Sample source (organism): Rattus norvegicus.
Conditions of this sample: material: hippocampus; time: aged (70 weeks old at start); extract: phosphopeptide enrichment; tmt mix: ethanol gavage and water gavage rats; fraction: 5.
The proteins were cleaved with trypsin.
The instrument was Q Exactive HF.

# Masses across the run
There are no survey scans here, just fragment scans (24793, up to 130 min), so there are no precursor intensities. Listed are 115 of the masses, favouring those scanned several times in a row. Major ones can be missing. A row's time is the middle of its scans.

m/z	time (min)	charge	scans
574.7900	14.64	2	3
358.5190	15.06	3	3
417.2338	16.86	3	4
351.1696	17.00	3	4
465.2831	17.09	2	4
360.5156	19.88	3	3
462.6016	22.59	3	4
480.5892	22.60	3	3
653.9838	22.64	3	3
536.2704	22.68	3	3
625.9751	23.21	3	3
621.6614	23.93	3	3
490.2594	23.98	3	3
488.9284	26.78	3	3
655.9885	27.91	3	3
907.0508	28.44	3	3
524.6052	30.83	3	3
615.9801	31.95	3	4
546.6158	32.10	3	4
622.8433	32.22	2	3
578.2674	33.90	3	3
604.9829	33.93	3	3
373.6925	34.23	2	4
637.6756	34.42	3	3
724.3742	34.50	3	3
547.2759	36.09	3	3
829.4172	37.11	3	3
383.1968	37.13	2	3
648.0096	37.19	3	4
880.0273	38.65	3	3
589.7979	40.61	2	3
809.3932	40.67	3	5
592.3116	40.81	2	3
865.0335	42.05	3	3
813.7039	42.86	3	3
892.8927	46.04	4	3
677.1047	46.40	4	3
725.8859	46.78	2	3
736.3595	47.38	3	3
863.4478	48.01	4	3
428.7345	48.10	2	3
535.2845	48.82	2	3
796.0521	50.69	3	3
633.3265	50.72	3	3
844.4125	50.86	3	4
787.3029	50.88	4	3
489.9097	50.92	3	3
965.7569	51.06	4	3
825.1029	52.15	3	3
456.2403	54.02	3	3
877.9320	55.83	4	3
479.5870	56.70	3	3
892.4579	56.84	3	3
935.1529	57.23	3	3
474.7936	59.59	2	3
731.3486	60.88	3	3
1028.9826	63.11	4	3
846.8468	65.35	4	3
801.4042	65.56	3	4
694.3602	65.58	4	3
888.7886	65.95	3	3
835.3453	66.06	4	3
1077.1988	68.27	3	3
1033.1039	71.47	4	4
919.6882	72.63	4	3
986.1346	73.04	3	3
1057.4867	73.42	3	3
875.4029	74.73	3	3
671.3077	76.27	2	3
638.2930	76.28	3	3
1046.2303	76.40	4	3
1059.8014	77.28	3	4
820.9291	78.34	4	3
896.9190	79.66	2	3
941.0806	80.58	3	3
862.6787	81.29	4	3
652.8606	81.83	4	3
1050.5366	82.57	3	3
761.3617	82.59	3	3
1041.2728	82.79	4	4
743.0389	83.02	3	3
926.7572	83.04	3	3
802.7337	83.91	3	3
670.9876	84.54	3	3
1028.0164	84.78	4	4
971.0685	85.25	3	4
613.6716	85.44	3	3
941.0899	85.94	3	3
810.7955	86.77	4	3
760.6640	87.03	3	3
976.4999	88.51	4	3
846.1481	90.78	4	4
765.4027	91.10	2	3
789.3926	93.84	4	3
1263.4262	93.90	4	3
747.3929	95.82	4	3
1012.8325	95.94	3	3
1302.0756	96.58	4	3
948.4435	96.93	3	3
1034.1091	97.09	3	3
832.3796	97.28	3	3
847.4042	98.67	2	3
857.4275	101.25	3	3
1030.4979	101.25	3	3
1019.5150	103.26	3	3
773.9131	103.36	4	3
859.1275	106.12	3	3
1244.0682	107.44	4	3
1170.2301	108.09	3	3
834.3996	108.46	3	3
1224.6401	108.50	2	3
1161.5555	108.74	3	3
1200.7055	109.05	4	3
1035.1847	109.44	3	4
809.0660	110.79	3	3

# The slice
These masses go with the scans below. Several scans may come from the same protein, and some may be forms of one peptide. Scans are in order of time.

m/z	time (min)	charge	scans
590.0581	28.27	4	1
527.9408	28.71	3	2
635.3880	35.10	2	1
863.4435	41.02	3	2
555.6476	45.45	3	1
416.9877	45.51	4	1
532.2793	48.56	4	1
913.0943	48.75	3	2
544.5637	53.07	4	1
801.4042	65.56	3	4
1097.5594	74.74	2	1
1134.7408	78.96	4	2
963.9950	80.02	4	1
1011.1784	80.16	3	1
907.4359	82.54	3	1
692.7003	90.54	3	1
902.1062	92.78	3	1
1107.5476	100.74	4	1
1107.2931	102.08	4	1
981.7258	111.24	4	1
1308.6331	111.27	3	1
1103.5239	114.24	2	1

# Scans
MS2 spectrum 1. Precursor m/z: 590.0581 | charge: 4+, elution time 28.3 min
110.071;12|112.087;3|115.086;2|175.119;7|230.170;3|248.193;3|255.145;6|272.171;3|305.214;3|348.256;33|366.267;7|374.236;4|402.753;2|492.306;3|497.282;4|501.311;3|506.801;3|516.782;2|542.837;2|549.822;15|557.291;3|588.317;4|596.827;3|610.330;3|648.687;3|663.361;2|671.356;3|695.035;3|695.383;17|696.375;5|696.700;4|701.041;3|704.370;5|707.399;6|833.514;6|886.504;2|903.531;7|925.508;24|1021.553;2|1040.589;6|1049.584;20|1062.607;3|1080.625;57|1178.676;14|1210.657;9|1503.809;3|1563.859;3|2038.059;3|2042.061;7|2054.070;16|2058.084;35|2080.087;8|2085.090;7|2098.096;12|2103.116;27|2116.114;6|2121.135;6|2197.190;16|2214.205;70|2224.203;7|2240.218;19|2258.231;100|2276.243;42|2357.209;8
Peak identities: 175.12 y1 | 272.17 y2 | 497.28 y4 | 695.38 y6 | 1049.58 y9 | 903.53 b6 | 1040.59 b7 | 255.15 y2-NH3 | 516.78 y9-NH3++ | 610.33 y11-H3PO4++ | 886.50 b6-NH3 | 1210.66 b9-H3PO4 | 2357.21 p | 110.07 immonium H | 112.09 immonium R-NH3 | 305.21 intact tag
Peptide call: [TMTpro]-RSNGLAHTS[Phospho]PTRPTPQPR
Match probability: 0.80
Could also be: [TMTpro]-RSNGLAHT[Phospho]SPTRPTPQPR (0.10)
Localization is not certain.
From: Palmdelphin (Palmd, Q4KM62)

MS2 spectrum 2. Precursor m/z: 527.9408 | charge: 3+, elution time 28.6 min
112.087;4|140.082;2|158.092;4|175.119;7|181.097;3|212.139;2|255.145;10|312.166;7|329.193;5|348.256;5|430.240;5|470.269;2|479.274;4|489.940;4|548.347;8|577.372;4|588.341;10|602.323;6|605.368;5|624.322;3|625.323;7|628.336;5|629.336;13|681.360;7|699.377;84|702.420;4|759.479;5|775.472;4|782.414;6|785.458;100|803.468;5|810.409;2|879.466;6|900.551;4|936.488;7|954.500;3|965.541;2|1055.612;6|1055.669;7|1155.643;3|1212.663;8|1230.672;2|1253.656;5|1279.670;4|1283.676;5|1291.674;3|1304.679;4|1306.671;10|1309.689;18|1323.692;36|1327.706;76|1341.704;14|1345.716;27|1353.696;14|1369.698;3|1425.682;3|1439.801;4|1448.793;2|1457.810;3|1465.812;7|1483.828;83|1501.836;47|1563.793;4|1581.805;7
Peak identities: 175.12 y1 | 329.19 y3 | 430.24 y4 | 602.32 y6 | 699.38 y7 | 548.35 b2 | 605.37 b3 | 702.42 b4 | 158.09 y1-NH3 | 255.15 y2-NH3 | 312.17 y3-NH3 | 681.36 y7-H2O | 782.41 y8-H3PO4 | 879.47 y9-H3PO4 | 936.49 y10-H3PO4 | 588.34 b3-NH3 | 785.46 b5-H3PO4 | 1155.64 b9-H3PO4 | 1212.66 b10-H3PO4 | 577.37 a3 | 1581.81 p | 112.09 immonium R-NH3
Peptide call: [TMTpro]-SRGPT[Phospho]PTATGPR
Match probability: 0.99
From: MAP7 domain-containing protein 1 (Map7d1, A0A8I5ZM56)

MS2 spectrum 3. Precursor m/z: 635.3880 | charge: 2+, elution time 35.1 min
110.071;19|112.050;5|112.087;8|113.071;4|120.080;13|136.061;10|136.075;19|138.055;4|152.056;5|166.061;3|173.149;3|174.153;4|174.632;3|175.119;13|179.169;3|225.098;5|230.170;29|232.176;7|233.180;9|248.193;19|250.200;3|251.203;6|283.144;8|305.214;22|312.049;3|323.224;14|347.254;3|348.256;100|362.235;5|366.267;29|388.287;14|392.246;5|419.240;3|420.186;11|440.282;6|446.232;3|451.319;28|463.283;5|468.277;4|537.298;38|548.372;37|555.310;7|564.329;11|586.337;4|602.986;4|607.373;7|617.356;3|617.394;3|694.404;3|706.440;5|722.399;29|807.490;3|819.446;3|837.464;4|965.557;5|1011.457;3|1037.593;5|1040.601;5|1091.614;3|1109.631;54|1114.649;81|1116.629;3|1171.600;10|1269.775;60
Peak identities: 451.32 y1 | 548.37 y2 | 706.44 y4 | 807.49 y5 | 362.24 b1 | 463.28 b2 | 564.33 b3 | 722.40 b5 | 819.45 b6 | 617.39 y3-H2O | 617.36 b4-H2O | 694.40 a5 | 305.21 intact tag
Peptide call: [TMTpro]-GTTASPK[TMTpro]
Match probability: 0.98
From: MAP7 domain-containing protein 1 (Map7d1, A0A8I5ZM56)

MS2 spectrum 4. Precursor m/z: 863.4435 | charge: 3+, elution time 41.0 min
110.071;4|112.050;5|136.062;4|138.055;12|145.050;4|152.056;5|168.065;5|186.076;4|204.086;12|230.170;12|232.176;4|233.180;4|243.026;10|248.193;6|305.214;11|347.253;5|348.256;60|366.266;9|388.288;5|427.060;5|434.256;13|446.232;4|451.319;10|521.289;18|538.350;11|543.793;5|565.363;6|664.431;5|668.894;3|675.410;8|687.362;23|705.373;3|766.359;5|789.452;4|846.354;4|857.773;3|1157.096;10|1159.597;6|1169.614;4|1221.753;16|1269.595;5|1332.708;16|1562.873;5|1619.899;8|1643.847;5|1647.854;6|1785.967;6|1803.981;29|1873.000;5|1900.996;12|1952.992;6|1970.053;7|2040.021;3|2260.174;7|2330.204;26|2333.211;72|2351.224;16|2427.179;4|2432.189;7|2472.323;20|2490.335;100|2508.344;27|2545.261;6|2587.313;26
Peak identities: 451.32 y1 | 538.35 y2 | 675.41 y3 | 789.45 y4 | 1221.75 y5 | 668.89 y6++ | 1562.87 y8 | 1619.90 y9 | 434.26 b1 | 521.29 b2 | 705.37 b4 | 1785.97 y11-H3PO4 | 1873.00 y12-H3PO4 | 1970.05 y13-H3PO4 | 687.36 b4-H2O | 1269.60 b10-H3PO4 | 1952.99 b13-H3PO4 | 2040.02 b14-H3PO4 | 857.77 p-NH3+++ | 110.07 immonium H | 305.21 intact tag
Peptide call: [TMTpro]-ESPSPS[Phospho]GPEDK[TMTpro]NHSK[TMTpro]
Match probability: 0.60
Could also be: [TMTpro]-ESPS[Phospho]PSGPEDK[TMTpro]NHSK[TMTpro] (0.40)
Localization is not certain.
From: MAP7 domain-containing protein 1 (Map7d1, A0A8I5ZM56)

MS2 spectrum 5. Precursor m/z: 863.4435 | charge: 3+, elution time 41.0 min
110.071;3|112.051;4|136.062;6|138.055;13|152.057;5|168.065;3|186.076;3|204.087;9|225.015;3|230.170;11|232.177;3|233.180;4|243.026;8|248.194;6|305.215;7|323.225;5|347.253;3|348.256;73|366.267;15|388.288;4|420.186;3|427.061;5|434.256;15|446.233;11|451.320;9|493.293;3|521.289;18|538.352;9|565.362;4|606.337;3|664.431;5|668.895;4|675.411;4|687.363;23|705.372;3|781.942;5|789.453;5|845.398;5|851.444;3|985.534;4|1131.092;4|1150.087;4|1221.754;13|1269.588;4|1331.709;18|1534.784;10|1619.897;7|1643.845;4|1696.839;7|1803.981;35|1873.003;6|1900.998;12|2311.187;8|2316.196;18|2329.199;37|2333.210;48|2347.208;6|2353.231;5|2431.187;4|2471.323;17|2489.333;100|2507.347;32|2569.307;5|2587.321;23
Peak identities: 451.32 y1 | 538.35 y2 | 675.41 y3 | 789.45 y4 | 1221.75 y5 | 668.90 y6++ | 781.94 y8++ | 1619.90 y9 | 1803.98 y11 | 434.26 b1 | 521.29 b2 | 1873.00 y12-H3PO4 | 985.53 y13-H3PO4++ | 687.36 b4-H3PO4 | 1269.59 b10-H3PO4 | 851.44 b11-H3PO4++ | 493.29 a2 | 110.07 immonium H | 305.22 intact tag
Peptide call: [TMTpro]-ESPS[Phospho]PSGPEDK[TMTpro]NHSK[TMTpro]
Match probability: 0.50
Could also be: [TMTpro]-ESPSPS[Phospho]GPEDK[TMTpro]NHSK[TMTpro] (0.45)
Localization is not certain.
From: MAP7 domain-containing protein 1 (Map7d1, A0A8I5ZM56)

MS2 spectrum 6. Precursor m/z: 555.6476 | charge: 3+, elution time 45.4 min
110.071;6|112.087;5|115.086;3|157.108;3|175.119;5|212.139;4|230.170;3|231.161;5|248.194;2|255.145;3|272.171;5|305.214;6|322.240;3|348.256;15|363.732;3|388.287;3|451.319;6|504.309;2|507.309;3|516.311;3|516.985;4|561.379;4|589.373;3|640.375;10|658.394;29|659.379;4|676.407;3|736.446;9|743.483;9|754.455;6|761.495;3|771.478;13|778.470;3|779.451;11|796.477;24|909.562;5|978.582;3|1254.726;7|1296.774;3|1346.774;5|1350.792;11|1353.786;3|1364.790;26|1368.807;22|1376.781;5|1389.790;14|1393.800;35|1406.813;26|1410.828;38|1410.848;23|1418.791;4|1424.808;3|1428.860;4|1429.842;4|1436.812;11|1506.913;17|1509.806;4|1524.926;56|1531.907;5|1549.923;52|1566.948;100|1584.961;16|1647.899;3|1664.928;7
Peak identities: 175.12 y1 | 272.17 y2 | 796.48 y7 | 909.56 y8 | 231.16 b1++ | 589.37 b2 | 157.11 y1-H2O | 255.15 y2-NH3 | 778.47 y7-H2O | 779.45 y7-NH3 | 978.58 y9-H3PO4 | 658.39 b3-H3PO4 | 771.48 b4-H3PO4 | 561.38 a2 | 1664.93 p | 112.09 immonium R-NH3 | 305.21 intact tag
Peptide call: [TMTpro]-RQS[Phospho]LPASIRPR
Match probability: 0.98
From: MAP7 domain-containing protein 1 (Map7d1, A0A8I5ZM56)

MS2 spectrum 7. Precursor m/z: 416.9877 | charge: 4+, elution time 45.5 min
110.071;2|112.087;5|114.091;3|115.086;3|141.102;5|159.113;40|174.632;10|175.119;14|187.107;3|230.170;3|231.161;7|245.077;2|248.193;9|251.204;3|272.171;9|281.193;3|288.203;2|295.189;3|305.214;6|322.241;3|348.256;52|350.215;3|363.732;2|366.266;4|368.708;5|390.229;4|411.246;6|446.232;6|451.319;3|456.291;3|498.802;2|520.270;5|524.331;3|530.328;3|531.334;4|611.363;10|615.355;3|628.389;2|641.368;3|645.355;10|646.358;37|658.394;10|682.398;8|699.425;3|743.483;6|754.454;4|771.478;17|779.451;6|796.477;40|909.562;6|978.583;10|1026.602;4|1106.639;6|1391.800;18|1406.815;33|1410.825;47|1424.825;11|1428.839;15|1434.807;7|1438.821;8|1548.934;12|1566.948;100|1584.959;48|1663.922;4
The same neutral mass as scan 6, in a different charge state and at about the same time. Shared peaks include that scan's b1++, y1, y2, y7 and y8.
Peak identities: 175.12 y1 | 272.17 y2 | 628.39 y5 | 699.43 y6 | 350.22 y6++ | 796.48 y7 | 909.56 y8 | 231.16 b1++ | 295.19 b2++ | 411.25 y3-NH3 | 524.33 y4-NH3 | 611.36 y5-NH3 | 682.40 y6-NH3 | 779.45 y7-NH3 | 390.23 y7-NH3++ | 978.58 y9-H3PO4 | 1106.64 y10-H3PO4 | 658.39 b3-H3PO4 | 771.48 b4-H3PO4 | 1026.60 b7-H3PO4 | 112.09 immonium R-NH3 | 305.21 intact tag
Peptide call: [TMTpro]-RQS[Phospho]LPASIRPR
Match probability: 0.99
From: MAP7 domain-containing protein 1 (Map7d1, A0A8I5ZM56)

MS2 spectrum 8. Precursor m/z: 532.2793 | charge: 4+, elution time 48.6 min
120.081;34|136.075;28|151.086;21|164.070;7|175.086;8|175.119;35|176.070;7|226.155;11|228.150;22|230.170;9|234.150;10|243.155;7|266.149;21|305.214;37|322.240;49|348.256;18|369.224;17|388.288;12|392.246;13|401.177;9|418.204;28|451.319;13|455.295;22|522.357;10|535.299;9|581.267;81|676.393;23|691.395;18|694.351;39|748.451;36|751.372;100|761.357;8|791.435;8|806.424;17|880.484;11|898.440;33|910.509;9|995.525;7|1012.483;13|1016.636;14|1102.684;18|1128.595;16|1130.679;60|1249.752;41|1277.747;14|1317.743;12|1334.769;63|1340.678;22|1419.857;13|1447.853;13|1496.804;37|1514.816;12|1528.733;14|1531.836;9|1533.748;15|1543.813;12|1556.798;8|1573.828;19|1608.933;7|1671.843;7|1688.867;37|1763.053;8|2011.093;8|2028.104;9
Peak identities: none
Peptide call: no reliable match

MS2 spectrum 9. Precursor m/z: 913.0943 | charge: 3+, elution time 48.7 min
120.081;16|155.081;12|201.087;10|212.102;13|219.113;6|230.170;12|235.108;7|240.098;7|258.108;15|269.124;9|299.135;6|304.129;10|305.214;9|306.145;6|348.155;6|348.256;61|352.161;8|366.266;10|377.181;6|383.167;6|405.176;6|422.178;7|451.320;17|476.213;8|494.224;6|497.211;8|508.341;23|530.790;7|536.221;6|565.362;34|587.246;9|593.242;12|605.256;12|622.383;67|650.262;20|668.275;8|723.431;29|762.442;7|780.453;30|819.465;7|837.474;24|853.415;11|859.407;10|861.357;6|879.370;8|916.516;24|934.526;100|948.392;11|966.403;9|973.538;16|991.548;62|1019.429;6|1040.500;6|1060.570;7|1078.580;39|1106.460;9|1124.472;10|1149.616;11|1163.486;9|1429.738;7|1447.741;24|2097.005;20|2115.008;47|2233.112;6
Peak identities: 451.32 y1 | 508.34 y2 | 565.36 y3 | 622.38 y4 | 723.43 y5 | 780.45 y6 | 837.47 y7 | 934.53 y8 | 991.55 y9 | 1078.58 y10 | 1149.62 y11 | 1447.74 y15 | 2115.01 y26 | 494.22 b5 | 762.44 y6-H2O | 819.47 y7-H2O | 916.52 y8-H2O | 973.54 y9-H2O | 1060.57 y10-H2O | 530.79 y10-H2O++ | 1429.74 y15-H2O | 2097.01 y26-H2O | 258.11 b3-H2O | 405.18 b4-H2O | 476.21 b5-H2O | 605.26 b6-H2O | 155.08 int PG | 201.09 int AE | 212.10 int PGG | 219.11 int FA | 235.11 int SF | 269.12 int PGGG | 299.14 int PGGS | 306.15 int SFA | 348.16 int FAE | 383.17 int PGGGGG | 120.08 immonium F | 305.21 intact tag
Peptide call: TSSFAEPGGGGGGGGGGPGGSASGPGGTGGGK[TMTpro]
Match probability: 0.90
From: Glycogen synthase kinase-3 alpha (Gsk3a, P18265)

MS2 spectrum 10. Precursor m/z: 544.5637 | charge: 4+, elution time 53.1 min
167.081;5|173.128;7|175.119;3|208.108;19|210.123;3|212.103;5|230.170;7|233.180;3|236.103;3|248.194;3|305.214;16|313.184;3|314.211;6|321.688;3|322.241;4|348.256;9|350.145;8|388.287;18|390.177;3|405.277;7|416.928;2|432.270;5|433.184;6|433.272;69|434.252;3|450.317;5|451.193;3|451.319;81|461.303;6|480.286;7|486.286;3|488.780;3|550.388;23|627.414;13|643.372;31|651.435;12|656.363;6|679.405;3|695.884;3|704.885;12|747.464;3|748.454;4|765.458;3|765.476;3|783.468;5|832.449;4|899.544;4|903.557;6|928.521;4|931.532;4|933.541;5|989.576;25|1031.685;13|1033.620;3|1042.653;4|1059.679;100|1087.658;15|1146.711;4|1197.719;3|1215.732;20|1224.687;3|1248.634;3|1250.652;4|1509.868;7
Peak identities: 451.32 y1 | 550.39 y2 | 651.44 y3 | 765.48 y4 | 433.27 b1 | 1059.68 b4 | 1146.71 b5 | 747.46 y4-H2O | 748.45 y4-NH3 | 1042.65 b4-NH3 | 1215.73 b6-H3PO4 | 405.28 a1 | 1031.69 a4 | 212.10 int PN | 627.41 int PPK[TMTpro] | 305.21 intact tag
Peptide call: [TMTpro]-QPPK[TMTpro]SS[Phospho]PNTVK[TMTpro]
Match probability: 0.98
From: Muscarinic acetylcholine receptor M1 (Chrm1, P08482)

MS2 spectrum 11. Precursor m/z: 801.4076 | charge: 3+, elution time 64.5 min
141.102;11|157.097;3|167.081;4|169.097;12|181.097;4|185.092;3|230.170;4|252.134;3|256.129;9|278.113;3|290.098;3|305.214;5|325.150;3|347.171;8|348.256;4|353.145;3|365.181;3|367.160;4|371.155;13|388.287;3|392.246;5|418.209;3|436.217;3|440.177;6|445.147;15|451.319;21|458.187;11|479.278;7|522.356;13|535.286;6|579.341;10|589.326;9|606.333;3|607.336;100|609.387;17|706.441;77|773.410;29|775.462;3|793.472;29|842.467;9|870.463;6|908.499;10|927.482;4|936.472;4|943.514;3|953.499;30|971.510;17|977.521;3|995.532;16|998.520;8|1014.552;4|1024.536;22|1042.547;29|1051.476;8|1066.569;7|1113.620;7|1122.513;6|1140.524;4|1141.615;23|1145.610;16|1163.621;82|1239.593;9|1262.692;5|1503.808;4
Peak identities: 451.32 y1 | 522.36 y2 | 609.39 y3 | 706.44 y4 | 793.47 y5 | 908.50 y6 | 995.53 y7 | 1066.57 y8 | 1163.62 y9 | 1262.69 y10 | 392.25 b1 | 479.28 b2 | 607.34 b3 | 1140.52 b8 | 1239.59 b9 | 775.46 y5-H2O | 977.52 y7-H2O | 1145.61 y9-H2O | 589.33 b3-H2O | 773.41 b5-H3PO4 | 870.46 b6-H3PO4 | 971.51 b7-H3PO4 | 1051.48 b7-H2O | 1042.55 b8-H3PO4 | 1122.51 b8-H2O | 1141.62 b9-H3PO4 | 579.34 a3 | 141.10 int PA-CO | 157.10 int SP-CO | 167.08 int SP-H2O | 169.10 int PA | 185.09 int SP | 256.13 int PAS | 290.10 int SDS | 371.16 int PASD | 458.19 int PASDS | 305.21 intact tag
Peptide call: [TMTpro]-SSQPS[Phospho]PTAVPASDSPSAK[TMTpro]
Match probability: 0.99
From: MAP7 domain-containing protein 1 (Map7d1, A0A8I5ZM56)

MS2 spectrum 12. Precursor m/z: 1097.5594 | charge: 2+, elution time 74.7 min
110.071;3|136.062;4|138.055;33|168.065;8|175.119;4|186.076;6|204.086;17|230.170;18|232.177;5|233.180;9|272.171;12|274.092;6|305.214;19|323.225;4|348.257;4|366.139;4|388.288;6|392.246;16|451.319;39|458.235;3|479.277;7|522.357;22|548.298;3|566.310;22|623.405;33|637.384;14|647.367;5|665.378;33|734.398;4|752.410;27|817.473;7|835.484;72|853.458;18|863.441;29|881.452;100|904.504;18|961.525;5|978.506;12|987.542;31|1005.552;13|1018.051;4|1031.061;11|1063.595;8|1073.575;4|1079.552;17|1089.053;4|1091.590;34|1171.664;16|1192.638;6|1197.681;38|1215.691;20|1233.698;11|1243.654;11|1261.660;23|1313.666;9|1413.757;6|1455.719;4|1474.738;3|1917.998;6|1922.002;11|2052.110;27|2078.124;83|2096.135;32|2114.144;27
Peak identities: 451.32 y1 | 522.36 y2 | 623.41 y3 | 835.48 y5 | 1313.67 y9 | 392.25 b1 | 479.28 b2 | 566.31 b3 | 665.38 b4 | 752.41 b5 | 881.45 b6 | 978.51 b7 | 1091.59 b8 | 1192.64 b9 | 817.47 y5-H2O | 904.50 y6-H3PO4 | 1005.55 y7-H3PO4 | 1215.69 y9-H3PO4 | 548.30 b3-H2O | 647.37 b4-H2O | 734.40 b5-H2O | 863.44 b6-H2O | 1073.58 b8-H2O | 1261.66 b10-H3PO4 | 637.38 a4 | 853.46 a6 | 1063.60 a8 | 1089.05 p-NH3++ | 305.21 intact tag
Peptide call: [TMTpro]-SSSVSEPLTS[Phospho]PDTAK[TMTpro]
Match probability: 0.99
From: peptidylprolyl isomerase (Fkbp15, A0A8I5ZXY2)

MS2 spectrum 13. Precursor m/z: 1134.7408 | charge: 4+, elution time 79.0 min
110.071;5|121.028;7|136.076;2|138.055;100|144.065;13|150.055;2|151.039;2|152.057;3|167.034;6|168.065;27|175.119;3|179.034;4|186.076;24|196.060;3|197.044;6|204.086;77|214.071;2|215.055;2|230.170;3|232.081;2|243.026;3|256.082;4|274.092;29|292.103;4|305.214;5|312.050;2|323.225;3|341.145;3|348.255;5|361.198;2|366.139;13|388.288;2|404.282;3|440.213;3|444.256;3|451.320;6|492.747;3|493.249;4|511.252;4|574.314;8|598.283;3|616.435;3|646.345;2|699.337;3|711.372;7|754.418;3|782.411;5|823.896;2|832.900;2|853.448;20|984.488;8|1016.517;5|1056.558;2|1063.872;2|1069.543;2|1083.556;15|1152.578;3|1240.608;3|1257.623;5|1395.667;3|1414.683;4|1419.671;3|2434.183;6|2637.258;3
Peak identities: none
Peptide call: unassigned

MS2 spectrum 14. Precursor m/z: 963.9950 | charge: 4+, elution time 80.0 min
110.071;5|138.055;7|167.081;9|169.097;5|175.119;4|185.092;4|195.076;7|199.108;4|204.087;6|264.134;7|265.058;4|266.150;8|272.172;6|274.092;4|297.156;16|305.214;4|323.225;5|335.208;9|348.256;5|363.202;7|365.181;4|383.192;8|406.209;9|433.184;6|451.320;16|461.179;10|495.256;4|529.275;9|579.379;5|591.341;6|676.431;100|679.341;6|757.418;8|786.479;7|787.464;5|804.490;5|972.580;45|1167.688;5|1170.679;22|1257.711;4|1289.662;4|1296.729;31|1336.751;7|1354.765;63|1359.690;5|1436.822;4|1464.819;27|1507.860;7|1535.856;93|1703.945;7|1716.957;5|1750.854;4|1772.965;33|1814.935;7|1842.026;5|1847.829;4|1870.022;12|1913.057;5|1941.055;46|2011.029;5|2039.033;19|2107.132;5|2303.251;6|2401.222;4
Peak identities: 451.32 y1 | 579.38 y2 | 676.43 y3 | 804.49 y4 | 972.58 y6 | 1170.68 y8 | 1257.71 y9 | 1354.77 y10 | 1814.94 y14 | 1167.69 b5 | 1296.73 b6 | 1464.82 b8 | 1535.86 b9 | 1703.95 b11 | 2039.03 b14 | 786.48 y4-H2O | 787.46 y4-NH3 | 1336.75 y10-H2O | 1716.96 y14-H3PO4 | 1772.97 b12-H3PO4 | 1870.02 b13-H3PO4 | 1941.06 b14-H3PO4 | 2401.22 b18-H3PO4 | 1436.82 a8 | 1507.86 a9 | 2011.03 a14 | 167.08 int PS-H2O | 169.10 int PA | 185.09 int PS | 199.11 int PT | 265.06 int S[Phospho]P | 266.15 int PAP | 297.16 int PAQ | 383.19 int PSPT | 461.18 int PS[Phospho]PV | 495.26 int PTPAQ | 305.21 intact tag
Peptide call: [TMTpro]-TAEEK[TMTpro]EPAAPAS[Phospho]PAPS[Phospho]PVPSPTPAQPQK[TMTpro]
Match probability: 0.99
From: MAP7 domain-containing protein 1 (Map7d1, A0A8I5ZM56)

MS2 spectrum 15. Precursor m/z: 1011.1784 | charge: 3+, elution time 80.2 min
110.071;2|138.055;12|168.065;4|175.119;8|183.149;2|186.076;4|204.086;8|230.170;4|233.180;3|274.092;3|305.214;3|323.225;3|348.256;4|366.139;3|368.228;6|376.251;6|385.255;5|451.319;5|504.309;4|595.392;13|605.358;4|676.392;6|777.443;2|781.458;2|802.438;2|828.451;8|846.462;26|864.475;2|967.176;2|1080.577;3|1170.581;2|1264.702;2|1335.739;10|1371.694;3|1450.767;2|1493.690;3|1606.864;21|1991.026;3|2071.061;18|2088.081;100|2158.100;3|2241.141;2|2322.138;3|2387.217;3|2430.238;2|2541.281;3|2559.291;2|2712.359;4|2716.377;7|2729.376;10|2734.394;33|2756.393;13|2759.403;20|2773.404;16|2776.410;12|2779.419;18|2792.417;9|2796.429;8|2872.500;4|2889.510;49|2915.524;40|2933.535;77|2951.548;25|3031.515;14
Peak identities: 175.12 y1 | 385.26 y3 | 595.39 y5 | 781.46 y7 | 1080.58 y10 | 1264.70 y12 | 1335.74 y13 | 1450.77 y14 | 1606.86 y15 | 1991.03 y19 | 2088.08 y20 | 376.25 b1 | 504.31 b2 | 605.36 b3 | 676.39 b4 | 777.44 b5 | 368.23 y3-NH3 | 2071.06 y20-NH3 | 2430.24 y24-H3PO4 | 846.46 b6-H3PO4 | 2759.40 b25-H3PO4 | 348.26 a1 | 3031.52 p | 305.21 intact tag
Peptide call: [TMTpro]-AQTATS[Phospho]PPTADRDAALNGQGEPIPLR
Match probability: 0.98
From: Bridge-like lipid transfer protein family member 3A (Bltp3a, A0A8I5ZTR4)

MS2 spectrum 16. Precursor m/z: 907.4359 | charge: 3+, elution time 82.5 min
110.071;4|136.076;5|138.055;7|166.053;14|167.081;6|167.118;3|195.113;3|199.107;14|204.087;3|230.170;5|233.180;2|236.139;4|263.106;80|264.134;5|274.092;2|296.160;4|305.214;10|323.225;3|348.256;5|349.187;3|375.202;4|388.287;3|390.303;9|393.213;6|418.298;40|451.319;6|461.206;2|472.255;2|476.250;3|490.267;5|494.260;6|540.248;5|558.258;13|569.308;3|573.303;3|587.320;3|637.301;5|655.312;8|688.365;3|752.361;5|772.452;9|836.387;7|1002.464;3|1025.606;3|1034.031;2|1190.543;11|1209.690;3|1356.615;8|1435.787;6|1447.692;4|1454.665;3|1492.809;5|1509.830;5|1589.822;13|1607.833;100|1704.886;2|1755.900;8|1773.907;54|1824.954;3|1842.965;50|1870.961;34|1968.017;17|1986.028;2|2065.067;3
Peak identities: 166.05 y1 | 263.11 y2 | 461.21 y4 | 558.26 y5 | 655.31 y6 | 752.36 y7 | 418.30 b1 | 772.45 b4 | 1025.61 b6 | 1209.69 b8 | 1435.79 b10 | 1492.81 b11 | 1607.83 b12 | 1704.89 b13 | 199.11 y2-CH4SO | 494.26 y5-CH4SO | 540.25 y5-H2O | 637.30 y6-H2O | 688.37 y7-CH4SO | 1589.82 b12-H2O | 1773.91 b14-H3PO4 | 1870.96 b15-H3PO4 | 1968.02 b16-H3PO4 | 2065.07 b17-H3PO4 | 390.30 a1 | 167.12 int PP-CO | 195.11 int PP | 296.16 int PPT | 393.21 int PPPT | 490.27 int PPPPT | 587.32 int PPPPPT | 305.21 intact tag
Peptide call: [TMTpro]-IPQEPRPSPEGDPS[Phospho]PPPPPTPM[Oxidation]
Match probability: 0.98
From: MAP7 domain-containing protein 1 (Map7d1, A0A8I5ZM56)

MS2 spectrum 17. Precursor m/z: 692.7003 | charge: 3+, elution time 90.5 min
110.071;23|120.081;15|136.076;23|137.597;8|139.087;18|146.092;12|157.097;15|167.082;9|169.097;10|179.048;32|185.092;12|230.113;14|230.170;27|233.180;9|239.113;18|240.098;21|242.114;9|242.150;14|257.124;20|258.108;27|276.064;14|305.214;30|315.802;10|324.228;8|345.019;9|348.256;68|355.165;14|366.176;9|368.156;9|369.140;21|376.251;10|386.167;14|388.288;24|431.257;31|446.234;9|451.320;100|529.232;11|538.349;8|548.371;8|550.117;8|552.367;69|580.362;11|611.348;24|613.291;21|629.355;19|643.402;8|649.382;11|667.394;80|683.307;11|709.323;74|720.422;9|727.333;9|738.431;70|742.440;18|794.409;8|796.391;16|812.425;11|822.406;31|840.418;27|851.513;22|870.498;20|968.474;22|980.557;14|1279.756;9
Peak identities: 451.32 y1 | 552.37 y2 | 667.39 y3 | 738.43 y4 | 851.51 y5 | 980.56 y6 | 529.23 b2 | 727.33 b4 | 840.42 b5 | 968.47 b6 | 649.38 y3-H2O | 720.42 y4-H2O | 431.26 b2-H3PO4 | 629.36 b4-H3PO4 | 709.32 b4-H2O | 742.44 b5-H3PO4 | 822.41 b5-H2O | 870.50 b6-H3PO4 | 812.43 a5 | 230.11 int QE-CO | 240.10 int QE-H2O | 242.15 int LQ | 257.12 int QQ | 258.11 int QE | 368.16 int QQE-H2O | 386.17 int QQE | 305.21 intact tag
Peptide call: [TMTpro]-GS[Phospho]PTLQQELADTK[TMTpro]
Match probability: 0.99
From: Bridge-like lipid transfer protein family member 3A (Bltp3a, A0A8I5ZTR4)

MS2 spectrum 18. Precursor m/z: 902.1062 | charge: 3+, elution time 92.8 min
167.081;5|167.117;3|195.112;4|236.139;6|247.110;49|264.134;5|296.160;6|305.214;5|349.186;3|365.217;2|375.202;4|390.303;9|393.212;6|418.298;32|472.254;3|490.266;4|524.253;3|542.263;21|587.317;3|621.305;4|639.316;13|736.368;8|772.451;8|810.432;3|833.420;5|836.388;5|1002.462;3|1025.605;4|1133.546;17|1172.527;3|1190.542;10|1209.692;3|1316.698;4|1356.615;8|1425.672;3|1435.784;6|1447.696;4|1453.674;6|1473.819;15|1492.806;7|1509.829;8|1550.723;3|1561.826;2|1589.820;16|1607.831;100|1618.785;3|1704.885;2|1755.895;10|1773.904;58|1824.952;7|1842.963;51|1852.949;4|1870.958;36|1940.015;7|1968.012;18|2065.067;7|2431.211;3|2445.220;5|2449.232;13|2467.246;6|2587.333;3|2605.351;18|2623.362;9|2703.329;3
Relative to scan 16, the neutral mass is about 15.99 Da lighter. Recurring here: that scan's b1, b4, b6, b8, b10, b11, b12 and b13. Shifted by that mass: that scan's y2 to 247.11, y5 to 542.26, y6 to 639.32, y7 to 736.37.
Peak identities: 247.11 y2 | 542.26 y5 | 639.32 y6 | 736.37 y7 | 833.42 y8 | 418.30 b1 | 772.45 b4 | 1025.61 b6 | 1209.69 b8 | 1435.78 b10 | 1492.81 b11 | 1607.83 b12 | 1704.89 b13 | 524.25 y5-H2O | 621.31 y6-H2O | 1589.82 b12-H2O | 1773.90 b14-H3PO4 | 1870.96 b15-H3PO4 | 1968.01 b16-H3PO4 | 2065.07 b17-H3PO4 | 390.30 a1 | 167.12 int PP-CO | 195.11 int PP | 296.16 int PPT | 393.21 int PPPT | 490.27 int PPPPT | 587.32 int PPPPPT | 305.21 intact tag
Peptide call: [TMTpro]-IPQEPRPSPEGDPS[Phospho]PPPPPTPM
Match probability: 0.99
From: MAP7 domain-containing protein 1 (Map7d1, A0A8I5ZM56)

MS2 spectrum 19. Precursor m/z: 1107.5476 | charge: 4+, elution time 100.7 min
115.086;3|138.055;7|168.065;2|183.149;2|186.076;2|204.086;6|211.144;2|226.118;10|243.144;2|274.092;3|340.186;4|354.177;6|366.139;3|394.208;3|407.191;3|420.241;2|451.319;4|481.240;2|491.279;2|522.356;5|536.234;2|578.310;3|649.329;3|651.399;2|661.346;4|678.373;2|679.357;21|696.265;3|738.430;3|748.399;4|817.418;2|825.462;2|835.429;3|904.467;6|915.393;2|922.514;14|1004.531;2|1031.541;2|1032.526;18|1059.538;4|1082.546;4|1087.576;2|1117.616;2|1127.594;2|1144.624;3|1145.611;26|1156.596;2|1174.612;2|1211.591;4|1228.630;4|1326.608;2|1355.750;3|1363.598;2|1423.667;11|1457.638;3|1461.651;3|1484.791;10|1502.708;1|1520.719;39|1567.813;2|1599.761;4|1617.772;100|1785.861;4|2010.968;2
Peak identities: 451.32 y1 | 522.36 y2 | 651.40 y3 | 738.43 y4 | 825.46 y5 | 922.51 y6 | 1082.55 y7 | 1211.59 y8 | 1326.61 y9 | 1423.67 y10 | 1520.72 y11 | 1617.77 y12 | 1785.86 y14 | 2010.97 y16 | 420.24 b1 | 491.28 b2 | 578.31 b3 | 679.36 b4 | 904.47 b6 | 1032.53 b7 | 1145.61 b8 | 1355.75 b10 | 1484.79 b11 | 1502.71 y11-H2O | 1599.76 y12-H2O | 661.35 b4-H2O | 1127.59 b8-H2O | 1004.53 a7 | 1117.62 a8 | 183.15 int LP-CO | 211.14 int LP | 226.12 int PQ | 340.19 int PLE | 354.18 int PQQ | 394.21 int PQPA | 407.19 int PPPD | 536.23 int PPPDE | 696.27 int PPPDEC[Carbamidomethyl]
Peptide call: [TMTpro]-N[Deamidated]ASTPQQLPLEPVS[Phospho]PTGQVSPQPAPPPDEC[Carbamidomethyl]PSSEAK[TMTpro]
Match probability: 0.90
From: MAP7 domain-containing protein 1 (Map7d1, A0A8I5ZM56)

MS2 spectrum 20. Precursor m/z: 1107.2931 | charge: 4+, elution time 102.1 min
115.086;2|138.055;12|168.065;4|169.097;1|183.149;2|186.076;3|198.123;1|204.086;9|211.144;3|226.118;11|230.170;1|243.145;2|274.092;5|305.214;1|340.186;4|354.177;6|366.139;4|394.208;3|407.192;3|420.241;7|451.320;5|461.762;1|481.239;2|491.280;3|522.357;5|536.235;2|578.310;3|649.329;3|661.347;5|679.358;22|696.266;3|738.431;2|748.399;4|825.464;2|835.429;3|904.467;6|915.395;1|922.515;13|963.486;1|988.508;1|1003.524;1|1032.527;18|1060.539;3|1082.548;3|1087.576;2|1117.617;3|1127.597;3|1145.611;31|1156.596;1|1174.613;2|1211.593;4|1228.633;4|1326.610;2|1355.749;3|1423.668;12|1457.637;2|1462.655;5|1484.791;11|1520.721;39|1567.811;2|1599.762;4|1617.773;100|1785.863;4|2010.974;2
Peak identities: 451.32 y1 | 522.36 y2 | 738.43 y4 | 825.46 y5 | 922.52 y6 | 461.76 y6++ | 1082.55 y7 | 1211.59 y8 | 1326.61 y9 | 1423.67 y10 | 1520.72 y11 | 1617.77 y12 | 1785.86 y14 | 2010.97 y16 | 1599.76 y12-H2O | 661.35 b4-NH3 | 1127.60 b8-NH3 | 169.10 int PA | 183.15 int LP-CO | 198.12 int PQ-CO | 211.14 int LP | 226.12 int PQ | 340.19 int PLE | 354.18 int PQQ | 394.21 int PQPA | 407.19 int PPPD | 536.24 int PPPDE | 696.27 int PPPDEC[Carbamidomethyl] | 305.21 intact tag
Peptide call: [TMTpro]-NASTPQQLPLEPVS[Phospho]PTGQVSPQPAPPPDEC[Carbamidomethyl]PSSEAK[TMTpro]
Match probability: 0.45
Could also be: [TMTpro]-NASTPQQLPLEPVSPTGQVS[Phospho]PQPAPPPDEC[Carbamidomethyl]PSSEAK[TMTpro] (0.35)
Localization is not certain.
From: MAP7 domain-containing protein 1 (Map7d1, A0A8I5ZM56)

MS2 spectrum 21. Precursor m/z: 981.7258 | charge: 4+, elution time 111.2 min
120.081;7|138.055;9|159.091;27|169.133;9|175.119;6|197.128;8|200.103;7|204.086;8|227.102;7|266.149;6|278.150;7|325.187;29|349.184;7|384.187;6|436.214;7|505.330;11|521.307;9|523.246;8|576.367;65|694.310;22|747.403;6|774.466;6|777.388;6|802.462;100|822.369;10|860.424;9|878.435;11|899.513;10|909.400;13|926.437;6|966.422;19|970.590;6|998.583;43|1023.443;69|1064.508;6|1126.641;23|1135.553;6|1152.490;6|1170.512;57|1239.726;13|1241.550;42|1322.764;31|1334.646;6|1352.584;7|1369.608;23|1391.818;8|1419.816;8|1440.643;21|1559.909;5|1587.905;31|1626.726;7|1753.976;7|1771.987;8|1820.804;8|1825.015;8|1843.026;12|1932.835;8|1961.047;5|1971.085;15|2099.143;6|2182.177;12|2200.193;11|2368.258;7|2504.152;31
Peak identities: 175.12 y1 | 349.18 y3 | 436.21 y4 | 523.25 y5 | 694.31 y7 | 822.37 y8 | 909.40 y9 | 966.42 y10 | 1023.44 y11 | 1170.51 y12 | 1241.55 y13 | 1369.61 y14 | 1440.64 y15 | 1626.73 y16 | 2504.15 y25 | 505.33 b2 | 576.37 b3 | 802.46 b5 | 899.51 b6 | 998.58 b7 | 1126.64 b8 | 1239.73 b9 | 1352.58 y14-NH3 | 1322.76 b10-H3PO4 | 1419.82 b11-H3PO4 | 1587.91 b13-H3PO4 | 1771.99 b15-H3PO4 | 1843.03 b16-H3PO4 | 1971.09 b17-H3PO4 | 2099.14 b18-H3PO4 | 2200.19 b19-H3PO4 | 774.47 a5 | 970.59 a7 | 169.13 int PV-CO | 197.13 int PV | 200.10 int AQ | 227.10 int PE | 266.15 int PPA | 325.19 int PVQ | 384.19 int PSAQ | 120.08 immonium F | 159.09 immonium W
Peptide call: [TMTpro]-SLAPEPVQIT[Phospho]PPAPSAQQTWAQAFGGSQGNSSSSR
Match probability: 0.98
From: Bridge-like lipid transfer protein family member 3A (Bltp3a, A0A8I5ZTR4)

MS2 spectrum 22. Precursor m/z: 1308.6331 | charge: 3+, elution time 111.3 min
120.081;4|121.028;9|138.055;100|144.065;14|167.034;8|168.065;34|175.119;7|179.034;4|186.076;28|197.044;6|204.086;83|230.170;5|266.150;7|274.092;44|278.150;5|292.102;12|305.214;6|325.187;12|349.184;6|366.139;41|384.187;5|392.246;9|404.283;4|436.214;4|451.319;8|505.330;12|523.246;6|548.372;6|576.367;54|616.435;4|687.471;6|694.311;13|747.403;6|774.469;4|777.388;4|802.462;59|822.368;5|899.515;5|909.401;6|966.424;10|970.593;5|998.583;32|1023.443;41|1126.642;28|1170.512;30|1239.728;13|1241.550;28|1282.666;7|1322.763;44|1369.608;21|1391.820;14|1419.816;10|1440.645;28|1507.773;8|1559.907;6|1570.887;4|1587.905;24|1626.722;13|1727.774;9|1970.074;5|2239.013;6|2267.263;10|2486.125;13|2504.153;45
Same neutral mass as scan 21, at another charge and at about the same time. Recurring here: that scan's y10, y11, y12, y13, y14, y15, y16 and y25.
Peak identities: 175.12 y1 | 349.18 y3 | 436.21 y4 | 523.25 y5 | 694.31 y7 | 822.37 y8 | 909.40 y9 | 966.42 y10 | 1023.44 y11 | 1170.51 y12 | 1241.55 y13 | 1369.61 y14 | 1440.65 y15 | 1626.72 y16 | 1727.77 y17 | 2239.01 y22 | 2504.15 y25 | 392.25 b1 | 505.33 b2 | 576.37 b3 | 802.46 b5 | 899.52 b6 | 998.58 b7 | 1126.64 b8 | 1239.73 b9 | 2486.13 y25-H2O | 1322.76 b10-H3PO4 | 1419.82 b11-H3PO4 | 1587.91 b13-H3PO4 | 548.37 a3 | 774.47 a5 | 970.59 a7 | 266.15 int PPA | 325.19 int PVQ | 384.19 int PSAQ | 120.08 immonium F | 305.21 intact tag
Peptide call: [TMTpro]-SLAPEPVQIT[Phospho]PPAPSAQQTWAQAFGGSQGNSSSSR
Match probability: 0.99
From: Bridge-like lipid transfer protein family member 3A (Bltp3a, A0A8I5ZTR4)

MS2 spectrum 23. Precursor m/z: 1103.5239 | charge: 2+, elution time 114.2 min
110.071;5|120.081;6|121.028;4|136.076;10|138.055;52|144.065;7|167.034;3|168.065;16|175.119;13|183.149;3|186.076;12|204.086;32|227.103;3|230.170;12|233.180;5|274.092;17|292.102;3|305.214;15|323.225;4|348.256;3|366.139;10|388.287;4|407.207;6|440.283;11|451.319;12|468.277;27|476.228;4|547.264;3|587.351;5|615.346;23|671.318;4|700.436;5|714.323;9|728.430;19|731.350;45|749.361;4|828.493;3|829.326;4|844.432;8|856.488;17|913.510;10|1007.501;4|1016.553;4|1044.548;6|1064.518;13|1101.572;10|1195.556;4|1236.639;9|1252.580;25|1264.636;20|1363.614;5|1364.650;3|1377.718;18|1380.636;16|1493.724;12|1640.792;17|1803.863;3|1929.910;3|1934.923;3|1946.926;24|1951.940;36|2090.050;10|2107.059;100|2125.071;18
Peak identities: 175.12 y1 | 407.21 y3 | 829.33 y7 | 468.28 b1 | 615.35 b2 | 728.43 b3 | 856.49 b4 | 913.51 b5 | 1044.55 b6 | 1101.57 b7 | 1264.64 b8 | 1377.72 b9 | 476.23 y4-H3PO4 | 547.26 y5-H3PO4 | 731.35 y7-H3PO4 | 844.43 y8-H3PO4 | 1007.50 y9-H3PO4 | 1064.52 y10-H3PO4 | 1195.56 y11-H3PO4 | 1252.58 y12-H3PO4 | 1380.64 y13-H3PO4 | 1493.72 y14-H3PO4 | 1640.79 y15-H3PO4 | 440.28 a1 | 587.35 a2 | 700.44 a3 | 828.49 a4 | 1016.55 a6 | 1236.64 a8 | 120.08 immonium F | 136.08 immonium Y | 305.21 intact tag
Peptide call: [TMTpro]-YFLQGMGYIPSAS[Phospho]MTR
Match probability: 0.95
From: Protein NDRG3 (Ndrg3, Q6AYR2)

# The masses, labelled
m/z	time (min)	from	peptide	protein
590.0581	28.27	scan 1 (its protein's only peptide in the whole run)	[TMTpro]-RSNGLAHTS[Phospho]PTRPTPQPR (site uncertain)	Palmd (rests on one peptide)
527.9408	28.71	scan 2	[TMTpro]-SRGPT[Phospho]PTATGPR	Map7d1
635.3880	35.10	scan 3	[TMTpro]-GTTASPK[TMTpro]	Map7d1
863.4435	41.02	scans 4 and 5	[TMTpro]-ESPSPS[Phospho]GPEDK[TMTpro]NHSK[TMTpro] (site uncertain)	Map7d1
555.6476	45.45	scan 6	[TMTpro]-RQS[Phospho]LPASIRPR	Map7d1
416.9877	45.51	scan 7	[TMTpro]-RQS[Phospho]LPASIRPR	Map7d1
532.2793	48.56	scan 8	unlabelled	-
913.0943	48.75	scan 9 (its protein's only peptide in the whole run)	TSSFAEPGGGGGGGGGGPGGSASGPGGTGGGK[TMTpro]	Gsk3a (rests on one peptide)
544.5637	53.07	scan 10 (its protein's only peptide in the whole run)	[TMTpro]-QPPK[TMTpro]SS[Phospho]PNTVK[TMTpro]	Chrm1 (rests on one peptide)
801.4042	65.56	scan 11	[TMTpro]-SSQPS[Phospho]PTAVPASDSPSAK[TMTpro]	Map7d1
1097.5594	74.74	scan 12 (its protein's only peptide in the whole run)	[TMTpro]-SSSVSEPLTS[Phospho]PDTAK[TMTpro]	Fkbp15 (rests on one peptide)
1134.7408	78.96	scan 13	unlabelled	-
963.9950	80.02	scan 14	[TMTpro]-TAEEK[TMTpro]EPAAPAS[Phospho]PAPS[Phospho]PVPSPTPAQPQK[TMTpro]	Map7d1
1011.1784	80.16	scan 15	[TMTpro]-AQTATS[Phospho]PPTADRDAALNGQGEPIPLR	Bltp3a
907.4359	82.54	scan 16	[TMTpro]-IPQEPRPSPEGDPS[Phospho]PPPPPTPM[Oxidation]	Map7d1
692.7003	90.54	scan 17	[TMTpro]-GS[Phospho]PTLQQELADTK[TMTpro]	Bltp3a
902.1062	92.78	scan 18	[TMTpro]-IPQEPRPSPEGDPS[Phospho]PPPPPTPM	Map7d1
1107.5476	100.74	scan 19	[TMTpro]-N[Deamidated]ASTPQQLPLEPVS[Phospho]PTGQVSPQPAPPPDEC[Carbamidomethyl]PSSEAK[TMTpro]	Map7d1
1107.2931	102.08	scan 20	[TMTpro]-NASTPQQLPLEPVS[Phospho]PTGQVSPQPAPPPDEC[Carbamidomethyl]PSSEAK[TMTpro] (site uncertain)	Map7d1
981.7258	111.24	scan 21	[TMTpro]-SLAPEPVQIT[Phospho]PPAPSAQQTWAQAFGGSQGNSSSSR	Bltp3a
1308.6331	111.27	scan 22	[TMTpro]-SLAPEPVQIT[Phospho]PPAPSAQQTWAQAFGGSQGNSSSSR	Bltp3a
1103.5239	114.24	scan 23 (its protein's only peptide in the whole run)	[TMTpro]-YFLQGMGYIPSAS[Phospho]MTR	Ndrg3 (rests on one peptide)

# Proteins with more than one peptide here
- Scans 2, 3, 4, 5, 6, 7, 11, 14, 16, 18, 19 and 20: 8 peptides of MAP7 domain-containing protein 1 (Map7d1, A0A8I5ZM56). These scans cover residues 21-42, 59-106, 114-131, 442-452, 499-505, 516-530 and 533-560 of its 849 residues.
- Scans 15, 17, 21 and 22: 3 peptides of Bridge-like lipid transfer protein family member 3A (Bltp3a, A0A8I5ZTR4). These scans cover residues 273-307, 981-1006 and 1409-1421 of its 1447 residues.